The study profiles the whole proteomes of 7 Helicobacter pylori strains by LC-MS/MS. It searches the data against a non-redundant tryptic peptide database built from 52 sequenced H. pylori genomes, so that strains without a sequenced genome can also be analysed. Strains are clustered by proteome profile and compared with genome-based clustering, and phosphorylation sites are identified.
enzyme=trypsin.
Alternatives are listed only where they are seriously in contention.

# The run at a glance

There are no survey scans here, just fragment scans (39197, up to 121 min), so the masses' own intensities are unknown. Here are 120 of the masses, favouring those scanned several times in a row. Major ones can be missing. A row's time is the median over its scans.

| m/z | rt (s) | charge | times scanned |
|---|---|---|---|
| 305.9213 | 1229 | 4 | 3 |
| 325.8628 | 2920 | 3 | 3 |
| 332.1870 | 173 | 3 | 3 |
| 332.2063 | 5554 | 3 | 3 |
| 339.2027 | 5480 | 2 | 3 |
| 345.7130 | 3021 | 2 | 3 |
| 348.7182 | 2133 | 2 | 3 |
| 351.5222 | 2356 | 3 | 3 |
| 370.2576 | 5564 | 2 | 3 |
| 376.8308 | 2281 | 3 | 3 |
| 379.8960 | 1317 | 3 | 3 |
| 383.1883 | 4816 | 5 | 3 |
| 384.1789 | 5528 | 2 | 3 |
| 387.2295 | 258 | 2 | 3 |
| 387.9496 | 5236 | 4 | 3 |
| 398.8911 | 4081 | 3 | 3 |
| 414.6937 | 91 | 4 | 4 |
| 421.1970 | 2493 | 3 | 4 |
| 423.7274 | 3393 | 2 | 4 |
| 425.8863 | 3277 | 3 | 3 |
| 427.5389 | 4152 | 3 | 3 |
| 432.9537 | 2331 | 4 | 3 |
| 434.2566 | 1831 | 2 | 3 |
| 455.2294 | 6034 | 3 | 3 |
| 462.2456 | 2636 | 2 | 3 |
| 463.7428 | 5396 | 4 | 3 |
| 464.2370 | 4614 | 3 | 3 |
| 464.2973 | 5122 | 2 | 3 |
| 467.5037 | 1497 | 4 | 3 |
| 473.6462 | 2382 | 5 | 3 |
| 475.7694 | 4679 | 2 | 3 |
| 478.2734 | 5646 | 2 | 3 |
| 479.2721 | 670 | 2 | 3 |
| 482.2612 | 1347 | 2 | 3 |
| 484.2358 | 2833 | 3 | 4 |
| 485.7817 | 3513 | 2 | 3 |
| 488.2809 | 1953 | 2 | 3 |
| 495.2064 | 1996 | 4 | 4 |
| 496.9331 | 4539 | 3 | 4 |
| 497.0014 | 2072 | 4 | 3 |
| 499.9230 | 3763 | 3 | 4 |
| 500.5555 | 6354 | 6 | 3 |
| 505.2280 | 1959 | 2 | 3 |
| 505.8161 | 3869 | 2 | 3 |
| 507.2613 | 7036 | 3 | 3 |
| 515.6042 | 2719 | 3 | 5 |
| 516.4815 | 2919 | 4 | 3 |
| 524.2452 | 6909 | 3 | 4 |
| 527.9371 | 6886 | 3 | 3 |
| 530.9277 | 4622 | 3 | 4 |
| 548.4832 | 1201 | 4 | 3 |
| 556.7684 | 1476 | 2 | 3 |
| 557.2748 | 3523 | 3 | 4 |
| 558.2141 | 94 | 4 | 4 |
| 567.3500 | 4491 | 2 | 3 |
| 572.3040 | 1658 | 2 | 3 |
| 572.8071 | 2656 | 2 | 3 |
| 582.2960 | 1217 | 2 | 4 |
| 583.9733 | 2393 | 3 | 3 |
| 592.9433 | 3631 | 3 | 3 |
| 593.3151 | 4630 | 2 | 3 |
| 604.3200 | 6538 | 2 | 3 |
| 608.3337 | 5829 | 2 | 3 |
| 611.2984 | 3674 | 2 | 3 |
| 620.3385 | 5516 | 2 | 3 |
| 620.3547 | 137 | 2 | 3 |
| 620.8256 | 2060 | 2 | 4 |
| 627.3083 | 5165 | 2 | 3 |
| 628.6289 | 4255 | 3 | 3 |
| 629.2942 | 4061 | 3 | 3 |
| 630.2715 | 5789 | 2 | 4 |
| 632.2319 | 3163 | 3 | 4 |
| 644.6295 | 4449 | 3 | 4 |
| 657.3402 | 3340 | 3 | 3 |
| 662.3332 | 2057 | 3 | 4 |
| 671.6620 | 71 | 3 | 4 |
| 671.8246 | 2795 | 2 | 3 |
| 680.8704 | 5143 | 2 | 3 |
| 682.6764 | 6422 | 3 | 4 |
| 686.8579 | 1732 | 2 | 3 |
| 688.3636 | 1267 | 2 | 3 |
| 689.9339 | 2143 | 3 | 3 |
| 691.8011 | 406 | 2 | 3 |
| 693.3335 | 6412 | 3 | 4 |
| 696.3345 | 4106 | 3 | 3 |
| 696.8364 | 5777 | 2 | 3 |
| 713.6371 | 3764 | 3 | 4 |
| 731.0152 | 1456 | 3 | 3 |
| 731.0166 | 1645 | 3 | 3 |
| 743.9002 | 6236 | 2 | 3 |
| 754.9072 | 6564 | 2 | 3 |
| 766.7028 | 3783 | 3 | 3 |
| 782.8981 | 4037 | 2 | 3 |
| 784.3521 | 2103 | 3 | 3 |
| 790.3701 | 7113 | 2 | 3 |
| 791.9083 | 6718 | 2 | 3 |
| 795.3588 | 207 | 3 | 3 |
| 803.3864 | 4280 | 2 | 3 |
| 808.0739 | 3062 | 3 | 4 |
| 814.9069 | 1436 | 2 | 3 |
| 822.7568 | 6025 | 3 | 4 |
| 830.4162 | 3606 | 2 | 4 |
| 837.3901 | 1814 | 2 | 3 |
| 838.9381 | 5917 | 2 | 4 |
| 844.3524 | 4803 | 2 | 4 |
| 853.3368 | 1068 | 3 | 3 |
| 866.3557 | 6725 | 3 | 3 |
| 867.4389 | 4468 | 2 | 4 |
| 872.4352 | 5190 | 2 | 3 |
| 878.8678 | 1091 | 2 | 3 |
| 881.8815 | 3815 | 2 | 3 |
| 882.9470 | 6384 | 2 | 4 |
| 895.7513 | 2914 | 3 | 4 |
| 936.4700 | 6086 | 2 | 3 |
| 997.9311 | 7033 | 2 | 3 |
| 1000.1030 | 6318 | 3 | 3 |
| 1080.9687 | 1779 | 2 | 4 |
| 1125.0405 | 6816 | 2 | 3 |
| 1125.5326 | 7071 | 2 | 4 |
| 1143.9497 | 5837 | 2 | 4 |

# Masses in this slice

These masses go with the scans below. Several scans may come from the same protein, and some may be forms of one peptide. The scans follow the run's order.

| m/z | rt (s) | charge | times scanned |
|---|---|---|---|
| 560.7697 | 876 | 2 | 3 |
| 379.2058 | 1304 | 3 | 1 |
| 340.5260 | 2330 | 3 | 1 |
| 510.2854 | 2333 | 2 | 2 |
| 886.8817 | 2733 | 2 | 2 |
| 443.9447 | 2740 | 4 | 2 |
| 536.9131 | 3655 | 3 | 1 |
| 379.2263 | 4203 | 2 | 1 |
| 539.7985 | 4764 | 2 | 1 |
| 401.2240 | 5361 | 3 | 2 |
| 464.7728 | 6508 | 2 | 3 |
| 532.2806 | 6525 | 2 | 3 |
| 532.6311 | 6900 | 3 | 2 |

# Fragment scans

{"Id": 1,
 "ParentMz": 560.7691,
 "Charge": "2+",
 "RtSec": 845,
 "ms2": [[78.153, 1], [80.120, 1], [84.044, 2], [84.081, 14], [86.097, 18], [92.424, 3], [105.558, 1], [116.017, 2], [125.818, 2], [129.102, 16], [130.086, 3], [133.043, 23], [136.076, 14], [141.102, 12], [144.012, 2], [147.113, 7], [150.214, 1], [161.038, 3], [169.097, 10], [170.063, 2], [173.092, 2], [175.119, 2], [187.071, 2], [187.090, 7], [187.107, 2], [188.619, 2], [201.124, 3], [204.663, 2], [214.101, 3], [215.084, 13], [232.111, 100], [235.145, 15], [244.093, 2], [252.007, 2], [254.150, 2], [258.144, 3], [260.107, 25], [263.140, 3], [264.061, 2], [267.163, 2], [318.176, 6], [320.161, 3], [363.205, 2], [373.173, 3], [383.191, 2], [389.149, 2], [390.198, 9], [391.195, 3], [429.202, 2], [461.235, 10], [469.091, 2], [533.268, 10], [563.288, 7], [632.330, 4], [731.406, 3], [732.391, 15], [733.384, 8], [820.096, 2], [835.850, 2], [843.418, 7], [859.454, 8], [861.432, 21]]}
Matches:
1. C[Carbamidomethyl]VEGITANEK - almost certain
From: Aspartate ammonia-lyase (aspA, P56149)
Matched peaks: 147.113: y1+, 390.198: y3+, 461.235: y4+, 732.391: y7+, 861.432: y8+, 260.107: b2+, 389.149: b3+, 129.102: y1-H2O+, 130.086: y1-NH3+, 258.144: y2-H2O+, 373.173: y3-NH3+, 843.418: y8-H2O+, 133.043: a1+, 232.111: a2+, 173.092: int TA, 187.071: int EG, 244.093: int NE, 84.044: E-H2O immonium, 84.081: K-NH3 immonium, 86.097: L/I immonium

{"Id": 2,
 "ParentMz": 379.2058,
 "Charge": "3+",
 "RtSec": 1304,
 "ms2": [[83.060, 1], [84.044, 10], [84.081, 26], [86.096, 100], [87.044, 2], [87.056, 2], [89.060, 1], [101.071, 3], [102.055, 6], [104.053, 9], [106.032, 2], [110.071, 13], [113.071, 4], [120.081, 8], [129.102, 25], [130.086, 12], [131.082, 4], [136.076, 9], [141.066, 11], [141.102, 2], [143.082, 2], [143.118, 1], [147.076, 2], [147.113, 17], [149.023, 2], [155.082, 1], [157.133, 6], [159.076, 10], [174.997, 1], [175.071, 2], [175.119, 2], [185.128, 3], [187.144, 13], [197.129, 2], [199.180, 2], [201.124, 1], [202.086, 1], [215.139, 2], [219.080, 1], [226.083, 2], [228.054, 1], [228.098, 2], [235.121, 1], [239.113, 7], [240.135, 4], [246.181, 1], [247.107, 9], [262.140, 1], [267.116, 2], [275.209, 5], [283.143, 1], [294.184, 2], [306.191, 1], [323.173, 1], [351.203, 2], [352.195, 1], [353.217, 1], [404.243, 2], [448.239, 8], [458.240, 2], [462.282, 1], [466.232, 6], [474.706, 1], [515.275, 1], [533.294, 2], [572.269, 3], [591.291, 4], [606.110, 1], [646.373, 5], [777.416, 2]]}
Matches:
1. IASSMLEEKK - almost certain
From: Transcription antitermination protein NusB (nusB, O24853)
Matched peaks: 147.113: y1+, 275.209: y2+, 404.243: y3+, 533.294: y4+, 646.373: y5+, 777.416: y6+, 185.128: b2+, 129.102: y1-H2O+, 130.086: y1-NH3+, 515.275: y4-H2O+, 157.133: a2+, 131.082: int AS-CO, 141.066: int AS-H2O, 147.076: int SS-CO, 159.076: int AS, 175.071: int SS, 219.080: int SM, 84.044: E-H2O immonium, 84.081: K-NH3 immonium, 86.096: L/I immonium, 102.055: E immonium, 104.053: M immonium

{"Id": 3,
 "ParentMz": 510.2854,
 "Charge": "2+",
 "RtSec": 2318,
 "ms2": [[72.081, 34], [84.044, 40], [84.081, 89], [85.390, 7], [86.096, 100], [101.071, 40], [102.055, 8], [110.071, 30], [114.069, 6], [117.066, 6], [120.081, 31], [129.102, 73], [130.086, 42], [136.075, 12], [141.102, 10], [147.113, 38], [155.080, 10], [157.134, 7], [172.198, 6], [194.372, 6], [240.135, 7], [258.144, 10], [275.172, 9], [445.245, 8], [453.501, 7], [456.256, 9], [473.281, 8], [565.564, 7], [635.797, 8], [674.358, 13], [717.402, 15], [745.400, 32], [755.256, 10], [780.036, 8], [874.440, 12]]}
Matches:
1. ALRDAFAQK - almost certain
From: Aspartate ammonia-lyase (aspA, P56149)
Matched peaks: 147.113: y1+, 275.172: y2+, 456.256: b4+, 674.358: b6+, 745.400: b7+, 129.102: y1-H2O+, 130.086: y1-NH3+, 258.144: y2-NH3+, 157.134: a2+, 717.402: a7+, 84.044: Q-NH3 immonium, 84.081: K-NH3 immonium, 86.096: L/I immonium, 101.071: Q immonium, 120.081: F immonium

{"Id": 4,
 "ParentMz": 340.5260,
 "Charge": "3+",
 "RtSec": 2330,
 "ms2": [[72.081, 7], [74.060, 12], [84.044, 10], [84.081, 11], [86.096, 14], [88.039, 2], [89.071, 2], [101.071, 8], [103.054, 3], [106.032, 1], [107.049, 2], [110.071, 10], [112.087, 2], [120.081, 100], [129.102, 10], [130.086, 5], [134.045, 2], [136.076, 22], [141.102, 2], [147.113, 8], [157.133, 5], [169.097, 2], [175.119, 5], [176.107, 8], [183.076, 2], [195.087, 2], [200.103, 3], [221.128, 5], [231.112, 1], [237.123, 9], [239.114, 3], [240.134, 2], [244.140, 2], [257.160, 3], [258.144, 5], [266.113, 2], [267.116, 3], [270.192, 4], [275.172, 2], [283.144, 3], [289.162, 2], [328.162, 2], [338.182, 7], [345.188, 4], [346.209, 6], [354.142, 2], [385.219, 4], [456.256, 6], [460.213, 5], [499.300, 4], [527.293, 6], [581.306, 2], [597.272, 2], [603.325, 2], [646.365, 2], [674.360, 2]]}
Same neutral mass as scan 3, in a different charge state and at about the same time. The peaks in common include that scan's b4+, b6+, y1+ and y2+.
Matches:
1. ALRDAFAQK - almost certain
From: Aspartate ammonia-lyase (aspA, P56149)
Matched peaks: 147.113: y1+, 74.060: y1++, 275.172: y2+, 346.209: y3+, 456.256: b4+, 527.293: b5+, 674.360: b6+, 129.102: y1-H2O+, 130.086: y1-NH3+, 257.160: y2-H2O+, 258.144: y2-NH3+, 157.133: a2+, 499.300: a5+, 646.365: a6+, 200.103: int AQ, 270.192: int LR, 385.219: int LRD, 84.044: Q-NH3 immonium, 84.081: K-NH3 immonium, 86.096: L/I immonium, 88.039: D immonium, 101.071: Q immonium, 112.087: R-NH3 immonium, 120.081: F immonium

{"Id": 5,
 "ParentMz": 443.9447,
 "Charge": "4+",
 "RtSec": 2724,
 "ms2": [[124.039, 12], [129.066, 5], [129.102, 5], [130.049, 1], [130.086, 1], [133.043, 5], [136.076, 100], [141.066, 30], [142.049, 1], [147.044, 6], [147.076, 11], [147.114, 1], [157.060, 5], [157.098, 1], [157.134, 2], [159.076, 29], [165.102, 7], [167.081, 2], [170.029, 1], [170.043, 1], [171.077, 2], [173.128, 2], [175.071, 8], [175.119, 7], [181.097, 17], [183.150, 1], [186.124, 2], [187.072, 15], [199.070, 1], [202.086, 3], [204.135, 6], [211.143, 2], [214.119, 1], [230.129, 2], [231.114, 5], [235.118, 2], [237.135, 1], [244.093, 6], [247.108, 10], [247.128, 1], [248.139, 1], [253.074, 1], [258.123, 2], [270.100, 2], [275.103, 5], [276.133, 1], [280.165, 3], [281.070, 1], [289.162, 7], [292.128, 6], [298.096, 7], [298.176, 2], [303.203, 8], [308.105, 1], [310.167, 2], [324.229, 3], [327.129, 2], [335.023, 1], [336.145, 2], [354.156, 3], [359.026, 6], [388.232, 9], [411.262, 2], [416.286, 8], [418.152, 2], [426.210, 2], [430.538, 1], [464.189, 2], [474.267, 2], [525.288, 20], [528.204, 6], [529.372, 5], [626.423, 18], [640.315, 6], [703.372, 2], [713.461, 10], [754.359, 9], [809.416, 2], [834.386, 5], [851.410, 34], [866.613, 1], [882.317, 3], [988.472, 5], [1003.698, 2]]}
Matches:
1. GEYQFC[Carbamidomethyl]HPNDHVNR - almost certain
From: Aspartate ammonia-lyase (aspA, P56149)
Matched peaks: 175.119: y1+, 289.162: y2+, 388.232: y3+, 525.288: y4+, 640.315: y5+, 754.359: y6+, 851.410: y7+, 426.210: y7++, 988.472: y8+, 187.072: b2+, 834.386: y7-NH3+, 159.076: a2+, 186.124: int VN-CO, 214.119: int VN, 235.118: int HP, 237.135: int HV, 248.139: int QF-CO, 270.100: int C[Carbamidomethyl]H-CO, 276.133: int QF, 292.128: int YQ, 298.096: int C[Carbamidomethyl]H, 308.105: int FC[Carbamidomethyl], 327.129: int PND, 464.189: int HPND, 133.043: C(cam) immonium, 136.076: Y immonium

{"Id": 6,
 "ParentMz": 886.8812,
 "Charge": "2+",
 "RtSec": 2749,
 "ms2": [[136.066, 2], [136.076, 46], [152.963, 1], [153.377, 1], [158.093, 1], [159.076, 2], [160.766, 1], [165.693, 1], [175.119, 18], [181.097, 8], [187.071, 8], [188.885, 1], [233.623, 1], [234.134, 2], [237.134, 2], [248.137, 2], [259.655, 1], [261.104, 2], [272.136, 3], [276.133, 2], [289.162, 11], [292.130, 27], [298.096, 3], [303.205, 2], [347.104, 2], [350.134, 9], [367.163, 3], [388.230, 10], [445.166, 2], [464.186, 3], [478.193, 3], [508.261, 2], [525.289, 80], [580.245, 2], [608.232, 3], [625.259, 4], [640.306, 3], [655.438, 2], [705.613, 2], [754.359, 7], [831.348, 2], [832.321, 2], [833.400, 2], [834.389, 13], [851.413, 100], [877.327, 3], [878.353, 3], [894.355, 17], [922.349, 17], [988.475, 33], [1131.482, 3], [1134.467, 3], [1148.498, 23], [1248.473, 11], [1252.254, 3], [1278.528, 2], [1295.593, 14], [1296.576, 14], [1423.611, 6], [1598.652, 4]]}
Same neutral mass as scan 5, at another charge and at about the same time. Shared peaks include scan 5's b2+, y1+, y2+, y3+, y4+, y6+, y7+ and y8+.
Matches:
1. GEYQFC[Carbamidomethyl]HPNDHVNR - almost certain
From: Aspartate ammonia-lyase (aspA, P56149)
Matched peaks: 175.119: y1+, 289.162: y2+, 388.230: y3+, 525.289: y4+, 754.359: y6+, 851.413: y7+, 988.475: y8+, 1148.498: y9+, 187.071: b2+, 350.134: b3+, 478.193: b4+, 625.259: b5+, 922.349: b7+, 1248.473: b10+, 1598.652: b13+, 158.093: y1-NH3+, 272.136: y2-NH3+, 508.261: y4-NH3+, 833.400: y7-H2O+, 834.389: y7-NH3+, 1131.482: y9-NH3+, 608.232: b5-NH3+, 159.076: a2+, 894.355: a7+, 237.134: int HV, 248.137: int QF-CO, 276.133: int QF, 292.130: int YQ, 298.096: int C[Carbamidomethyl]H, 445.166: int FC[Carbamidomethyl]H, 464.186: int HPND, 136.076: Y immonium

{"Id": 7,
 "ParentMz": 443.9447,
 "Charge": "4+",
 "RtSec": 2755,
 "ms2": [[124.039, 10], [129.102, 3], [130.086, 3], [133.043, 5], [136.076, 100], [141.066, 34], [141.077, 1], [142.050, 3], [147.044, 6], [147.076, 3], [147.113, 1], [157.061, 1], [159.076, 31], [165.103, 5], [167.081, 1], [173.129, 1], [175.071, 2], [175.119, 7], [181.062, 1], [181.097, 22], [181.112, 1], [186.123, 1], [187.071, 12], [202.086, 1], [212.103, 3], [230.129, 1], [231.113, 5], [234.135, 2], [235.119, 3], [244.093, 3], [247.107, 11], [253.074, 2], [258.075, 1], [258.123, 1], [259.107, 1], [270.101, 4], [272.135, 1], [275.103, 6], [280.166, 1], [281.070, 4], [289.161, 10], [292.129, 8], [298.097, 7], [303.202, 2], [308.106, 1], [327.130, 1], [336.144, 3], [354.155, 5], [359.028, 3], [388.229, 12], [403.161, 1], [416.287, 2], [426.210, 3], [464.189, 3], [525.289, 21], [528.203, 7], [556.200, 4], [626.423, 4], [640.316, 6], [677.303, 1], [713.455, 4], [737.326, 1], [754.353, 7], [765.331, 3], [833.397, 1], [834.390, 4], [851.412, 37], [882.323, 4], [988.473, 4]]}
Same precursor as scan 5. The peaks in common include that scan's y2+, y3+, y4+, y5+, y6+, y7+, y7++ and y8+.
Matches:
1. GEYQFC[Carbamidomethyl]HPNDHVNR - almost certain
From: Aspartate ammonia-lyase (aspA, P56149)
Matched peaks: 175.119: y1+, 289.161: y2+, 388.229: y3+, 525.289: y4+, 640.316: y5+, 754.353: y6+, 851.412: y7+, 426.210: y7++, 988.473: y8+, 187.071: b2+, 272.135: y2-NH3+, 737.326: y6-NH3+, 833.397: y7-H2O+, 834.390: y7-NH3+, 159.076: a2+, 212.103: int PN, 235.119: int HP, 270.101: int C[Carbamidomethyl]H-CO, 292.129: int YQ, 298.097: int C[Carbamidomethyl]H, 308.106: int FC[Carbamidomethyl], 327.130: int PND, 464.189: int HPND, 677.303: int PNDHVN, 133.043: C(cam) immonium, 136.076: Y immonium

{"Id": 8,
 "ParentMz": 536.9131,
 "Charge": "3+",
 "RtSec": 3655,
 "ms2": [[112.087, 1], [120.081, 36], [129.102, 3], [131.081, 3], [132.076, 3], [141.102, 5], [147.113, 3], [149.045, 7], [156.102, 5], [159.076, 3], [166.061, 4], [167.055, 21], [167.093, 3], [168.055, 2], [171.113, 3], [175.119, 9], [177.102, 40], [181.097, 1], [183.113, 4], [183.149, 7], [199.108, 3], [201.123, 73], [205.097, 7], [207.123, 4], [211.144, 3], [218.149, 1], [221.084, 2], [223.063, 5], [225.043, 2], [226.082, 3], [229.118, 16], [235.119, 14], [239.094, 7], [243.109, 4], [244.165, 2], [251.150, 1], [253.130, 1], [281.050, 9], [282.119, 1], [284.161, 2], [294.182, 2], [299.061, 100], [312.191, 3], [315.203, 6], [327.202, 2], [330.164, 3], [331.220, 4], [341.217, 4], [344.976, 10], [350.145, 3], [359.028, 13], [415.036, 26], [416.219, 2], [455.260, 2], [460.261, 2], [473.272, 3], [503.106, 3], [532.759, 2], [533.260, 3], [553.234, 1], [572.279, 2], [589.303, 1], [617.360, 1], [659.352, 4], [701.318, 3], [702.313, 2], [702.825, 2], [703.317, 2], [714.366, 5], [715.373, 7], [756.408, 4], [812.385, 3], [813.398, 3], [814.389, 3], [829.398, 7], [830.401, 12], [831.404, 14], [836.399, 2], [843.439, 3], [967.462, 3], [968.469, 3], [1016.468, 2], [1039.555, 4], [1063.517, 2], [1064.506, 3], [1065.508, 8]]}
Matches:
1. GFNQESDLEEERR - almost certain
From: DNA 3'-5' helicase (uvrD, A0A7K1NZJ7)
Matched peaks: 175.119: y1+, 331.220: y2+, 460.261: y3+, 589.303: y4+, 416.219: y6++, 702.825: y11++, 205.097: b2+, 572.279: y4-NH3+, 701.318: y5-NH3+, 1016.468: y8-NH3+, 177.102: a2+, 112.087: R-NH3 immonium, 120.081: F immonium

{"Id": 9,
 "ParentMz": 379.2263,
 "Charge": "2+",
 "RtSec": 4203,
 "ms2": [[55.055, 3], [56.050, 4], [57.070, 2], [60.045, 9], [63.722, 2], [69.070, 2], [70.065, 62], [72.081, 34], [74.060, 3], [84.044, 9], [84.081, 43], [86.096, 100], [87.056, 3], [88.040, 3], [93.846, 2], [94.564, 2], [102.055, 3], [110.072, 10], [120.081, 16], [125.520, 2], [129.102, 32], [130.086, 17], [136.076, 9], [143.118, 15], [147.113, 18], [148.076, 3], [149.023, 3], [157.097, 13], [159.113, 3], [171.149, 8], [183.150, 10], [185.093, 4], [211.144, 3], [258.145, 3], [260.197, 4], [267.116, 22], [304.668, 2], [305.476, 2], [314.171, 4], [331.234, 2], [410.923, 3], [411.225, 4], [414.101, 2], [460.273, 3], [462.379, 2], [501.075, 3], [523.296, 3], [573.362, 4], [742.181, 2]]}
Matches:
1. SPLEALK - almost certain
From: tRNA U34 carboxymethyltransferase (cmoB, O25173)
Matched peaks: 147.113: y1+, 260.197: y2+, 331.234: y3+, 460.273: y4+, 573.362: y5+, 185.093: b2+, 129.102: y1-H2O+, 130.086: y1-NH3+, 60.045: a1+, 157.097: a2+, 183.150: int PL-CO, 211.144: int PL, 314.171: int LEA, 411.225: int PLEA, 70.065: P immonium, 84.044: E-H2O immonium, 84.081: K-NH3 immonium, 86.096: L/I immonium, 102.055: E immonium

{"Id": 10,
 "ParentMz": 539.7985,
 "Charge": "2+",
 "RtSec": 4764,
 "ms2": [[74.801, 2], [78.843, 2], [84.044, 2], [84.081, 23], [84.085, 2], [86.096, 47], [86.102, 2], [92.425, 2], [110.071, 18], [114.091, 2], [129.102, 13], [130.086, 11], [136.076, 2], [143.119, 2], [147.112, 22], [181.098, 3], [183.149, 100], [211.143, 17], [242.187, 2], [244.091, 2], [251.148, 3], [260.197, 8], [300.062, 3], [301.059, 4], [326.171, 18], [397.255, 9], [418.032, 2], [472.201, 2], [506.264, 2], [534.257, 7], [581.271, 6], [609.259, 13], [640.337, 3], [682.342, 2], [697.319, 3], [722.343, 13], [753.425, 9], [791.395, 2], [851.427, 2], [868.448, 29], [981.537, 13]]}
Matches:
1. PIDLNEHLK - almost certain
From: Band 7 domain-containing protein (BIZ48_00650, A0A024C3S1)
Matched peaks: 147.112: y1+, 260.197: y2+, 397.255: y3+, 640.337: y5+, 753.425: y6+, 868.448: y7+, 981.537: y8+, 211.143: b2+, 326.171: b3+, 682.342: b6+, 129.102: y1-H2O+, 130.086: y1-NH3+, 242.187: y2-H2O+, 851.427: y7-NH3+, 183.149: a2+, 244.091: int NE, 251.148: int HL, 472.201: int DLNE, 84.044: E-H2O immonium, 84.081: K-NH3 immonium, 86.096: L/I immonium, 110.071: H immonium

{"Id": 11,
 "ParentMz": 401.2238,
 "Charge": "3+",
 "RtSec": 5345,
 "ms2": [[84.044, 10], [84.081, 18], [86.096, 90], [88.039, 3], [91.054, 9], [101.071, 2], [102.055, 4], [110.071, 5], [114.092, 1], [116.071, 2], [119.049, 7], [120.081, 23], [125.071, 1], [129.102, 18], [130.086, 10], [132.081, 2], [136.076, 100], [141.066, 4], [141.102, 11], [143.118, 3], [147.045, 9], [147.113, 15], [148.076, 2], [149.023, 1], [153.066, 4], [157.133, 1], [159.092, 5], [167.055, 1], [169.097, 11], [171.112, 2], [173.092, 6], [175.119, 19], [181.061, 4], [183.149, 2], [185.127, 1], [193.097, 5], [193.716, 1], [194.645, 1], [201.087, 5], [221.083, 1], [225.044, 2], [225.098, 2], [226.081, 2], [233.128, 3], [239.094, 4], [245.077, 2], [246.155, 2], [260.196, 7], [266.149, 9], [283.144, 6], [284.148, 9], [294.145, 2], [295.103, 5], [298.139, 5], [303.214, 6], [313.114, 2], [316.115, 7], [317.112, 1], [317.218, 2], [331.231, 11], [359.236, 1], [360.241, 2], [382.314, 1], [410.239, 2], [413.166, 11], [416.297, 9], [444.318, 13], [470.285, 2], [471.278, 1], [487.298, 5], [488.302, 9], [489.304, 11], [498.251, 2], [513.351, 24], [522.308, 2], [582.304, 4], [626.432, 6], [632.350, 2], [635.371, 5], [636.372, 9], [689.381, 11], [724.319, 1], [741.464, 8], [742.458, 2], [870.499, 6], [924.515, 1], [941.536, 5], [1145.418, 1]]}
Matches:
1. YPAEDLPIKR - almost certain
From: Band 7 domain-containing protein (BIZ48_00650, A0A024C3S1)
Matched peaks: 175.119: y1+, 303.214: y2+, 416.297: y3+, 513.351: y4+, 626.432: y5+, 741.464: y6+, 870.499: y7+, 941.536: y8+, 471.278: y8++, 924.515: y8-NH3+, 233.128: a2+, 141.102: int PA-CO, 169.097: int PA, 173.092: int AE-CO, 201.087: int AE, 245.077: int ED, 298.139: int PAE, 316.115: int AED, 413.166: int PAED, 84.044: E-H2O immonium, 84.081: K-NH3 immonium, 86.096: L/I immonium, 88.039: D immonium, 102.055: E immonium, 136.076: Y immonium

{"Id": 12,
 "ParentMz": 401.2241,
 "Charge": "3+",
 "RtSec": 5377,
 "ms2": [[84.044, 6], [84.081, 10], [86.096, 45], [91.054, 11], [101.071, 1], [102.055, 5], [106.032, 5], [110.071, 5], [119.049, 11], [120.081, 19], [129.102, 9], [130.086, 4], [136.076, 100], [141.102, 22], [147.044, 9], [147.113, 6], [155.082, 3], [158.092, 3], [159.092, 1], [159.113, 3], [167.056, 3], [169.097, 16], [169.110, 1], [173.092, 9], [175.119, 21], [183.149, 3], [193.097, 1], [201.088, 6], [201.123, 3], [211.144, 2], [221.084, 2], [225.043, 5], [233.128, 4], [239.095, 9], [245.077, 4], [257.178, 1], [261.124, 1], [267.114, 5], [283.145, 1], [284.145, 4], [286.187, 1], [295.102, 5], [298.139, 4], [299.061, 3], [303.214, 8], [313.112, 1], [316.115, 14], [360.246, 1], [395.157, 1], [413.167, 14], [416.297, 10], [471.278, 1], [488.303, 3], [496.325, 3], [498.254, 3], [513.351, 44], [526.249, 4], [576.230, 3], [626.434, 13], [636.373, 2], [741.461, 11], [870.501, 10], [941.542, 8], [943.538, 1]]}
Same precursor as scan 11. Recurring here: that scan's y2+, y3+, y4+, y5+, y6+, y7+, y8+ and y8++.
Matches:
1. YPAEDLPIKR - almost certain
From: Band 7 domain-containing protein (BIZ48_00650, A0A024C3S1)
Matched peaks: 175.119: y1+, 303.214: y2+, 416.297: y3+, 513.351: y4+, 257.178: y4++, 626.434: y5+, 741.461: y6+, 870.501: y7+, 941.542: y8+, 471.278: y8++, 261.124: b2+, 576.230: b5+, 158.092: y1-NH3+, 286.187: y2-NH3+, 496.325: y4-NH3+, 233.128: a2+, 141.102: int PA-CO, 169.097: int PA, 173.092: int AE-CO, 183.149: int LP-CO, 201.088: int AE, 211.144: int LP, 245.077: int ED, 298.139: int PAE, 316.115: int AED, 413.167: int PAED, 526.249: int PAEDL, 84.044: E-H2O immonium, 84.081: K-NH3 immonium, 86.096: L/I immonium, 102.055: E immonium, 136.076: Y immonium

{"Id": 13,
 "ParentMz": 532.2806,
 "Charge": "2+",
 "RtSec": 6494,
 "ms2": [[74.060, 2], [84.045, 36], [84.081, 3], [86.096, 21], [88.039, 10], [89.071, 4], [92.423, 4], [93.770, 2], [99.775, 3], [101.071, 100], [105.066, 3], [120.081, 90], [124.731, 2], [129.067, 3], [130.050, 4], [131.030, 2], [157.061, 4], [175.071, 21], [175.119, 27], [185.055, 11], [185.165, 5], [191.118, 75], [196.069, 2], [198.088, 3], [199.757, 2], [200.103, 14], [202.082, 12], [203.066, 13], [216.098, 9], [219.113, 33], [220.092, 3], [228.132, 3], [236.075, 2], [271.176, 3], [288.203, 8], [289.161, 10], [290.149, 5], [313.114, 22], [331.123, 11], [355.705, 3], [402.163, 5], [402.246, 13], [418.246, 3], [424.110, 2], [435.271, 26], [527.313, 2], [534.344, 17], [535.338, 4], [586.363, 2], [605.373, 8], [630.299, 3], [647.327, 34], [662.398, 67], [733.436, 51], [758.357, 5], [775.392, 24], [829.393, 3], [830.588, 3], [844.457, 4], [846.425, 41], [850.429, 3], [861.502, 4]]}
Matches:
1. NSEAFLNLR - almost certain
From: Radical SAM protein (BIZ48_05000, A0A1Q9J8S0)
Matched peaks: 175.119: y1+, 288.203: y2+, 402.246: y3+, 662.398: y5+, 733.436: y6+, 202.082: b2+, 331.123: b3+, 402.163: b4+, 271.176: y2-NH3+, 185.055: b2-NH3+, 313.114: b3-H2O+, 84.045: E-H2O immonium, 86.096: L/I immonium, 120.081: F immonium

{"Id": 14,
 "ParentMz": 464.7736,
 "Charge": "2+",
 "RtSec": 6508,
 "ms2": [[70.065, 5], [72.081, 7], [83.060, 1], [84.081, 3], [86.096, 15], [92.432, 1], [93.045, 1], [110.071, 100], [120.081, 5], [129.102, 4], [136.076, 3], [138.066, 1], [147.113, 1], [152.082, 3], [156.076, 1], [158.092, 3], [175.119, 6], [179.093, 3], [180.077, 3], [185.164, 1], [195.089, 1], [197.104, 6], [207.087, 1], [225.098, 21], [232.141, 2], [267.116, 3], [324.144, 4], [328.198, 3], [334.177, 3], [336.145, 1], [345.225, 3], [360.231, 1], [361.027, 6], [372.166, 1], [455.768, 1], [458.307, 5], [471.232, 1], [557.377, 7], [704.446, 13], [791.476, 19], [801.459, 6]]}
Matches:
1. HSFVILGR - almost certain
From: Aspartate ammonia-lyase (aspA, P56149)
Matched peaks: 175.119: y1+, 232.141: y2+, 345.225: y3+, 458.307: y4+, 557.377: y5+, 704.446: y6+, 791.476: y7+, 225.098: b2+, 372.166: b3+, 471.232: b4+, 158.092: y1-NH3+, 328.198: y3-NH3+, 207.087: b2-H2O+, 197.104: a2+, 455.768: prec-H2O++, 334.177: int SFV, 360.231: int FVI, 72.081: V immonium, 86.096: L/I immonium, 110.071: H immonium, 120.081: F immonium

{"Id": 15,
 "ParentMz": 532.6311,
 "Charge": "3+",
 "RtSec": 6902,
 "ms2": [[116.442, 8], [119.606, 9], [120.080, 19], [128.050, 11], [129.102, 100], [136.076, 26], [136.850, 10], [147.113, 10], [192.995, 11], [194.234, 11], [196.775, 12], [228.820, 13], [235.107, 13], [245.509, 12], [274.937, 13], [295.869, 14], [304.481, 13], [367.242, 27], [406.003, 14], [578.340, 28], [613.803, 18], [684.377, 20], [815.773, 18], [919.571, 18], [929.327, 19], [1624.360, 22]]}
Matches: not identified

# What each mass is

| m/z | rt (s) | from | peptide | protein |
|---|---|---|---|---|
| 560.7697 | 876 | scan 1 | C[Carbamidomethyl]VEGITANEK | aspA |
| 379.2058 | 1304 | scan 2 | IASSMLEEKK | nusB |
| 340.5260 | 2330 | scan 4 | ALRDAFAQK | aspA |
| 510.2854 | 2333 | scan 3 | ALRDAFAQK | aspA |
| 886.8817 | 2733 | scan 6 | GEYQFC[Carbamidomethyl]HPNDHVNR | aspA |
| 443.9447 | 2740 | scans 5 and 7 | GEYQFC[Carbamidomethyl]HPNDHVNR | aspA |
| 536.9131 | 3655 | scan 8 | GFNQESDLEEERR | uvrD |
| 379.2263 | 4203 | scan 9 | SPLEALK | cmoB |
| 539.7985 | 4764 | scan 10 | PIDLNEHLK | Band 7 domain-containing protein (A0A024C3S1) |
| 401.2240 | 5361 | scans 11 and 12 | YPAEDLPIKR | Band 7 domain-containing protein (A0A024C3S1) |
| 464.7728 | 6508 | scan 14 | HSFVILGR | aspA |
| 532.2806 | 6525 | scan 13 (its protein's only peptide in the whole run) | NSEAFLNLR | Radical SAM protein (A0A1Q9J8S0) (rests on one peptide) |
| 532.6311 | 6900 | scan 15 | no label | - |

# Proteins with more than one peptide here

- Scans 1, 3, 4, 5, 6, 7 and 14: 4 peptides of Aspartate ammonia-lyase (aspA, P56149). These scans cover residues 122-135, 164-172, 369-376 and 385-394 of its 468 residues.
- Scans 10, 11 and 12: 2 peptides of Band 7 domain-containing protein (BIZ48_00650, A0A024C3S1). These scans cover residues 2-10 and 186-195 of its 362 residues.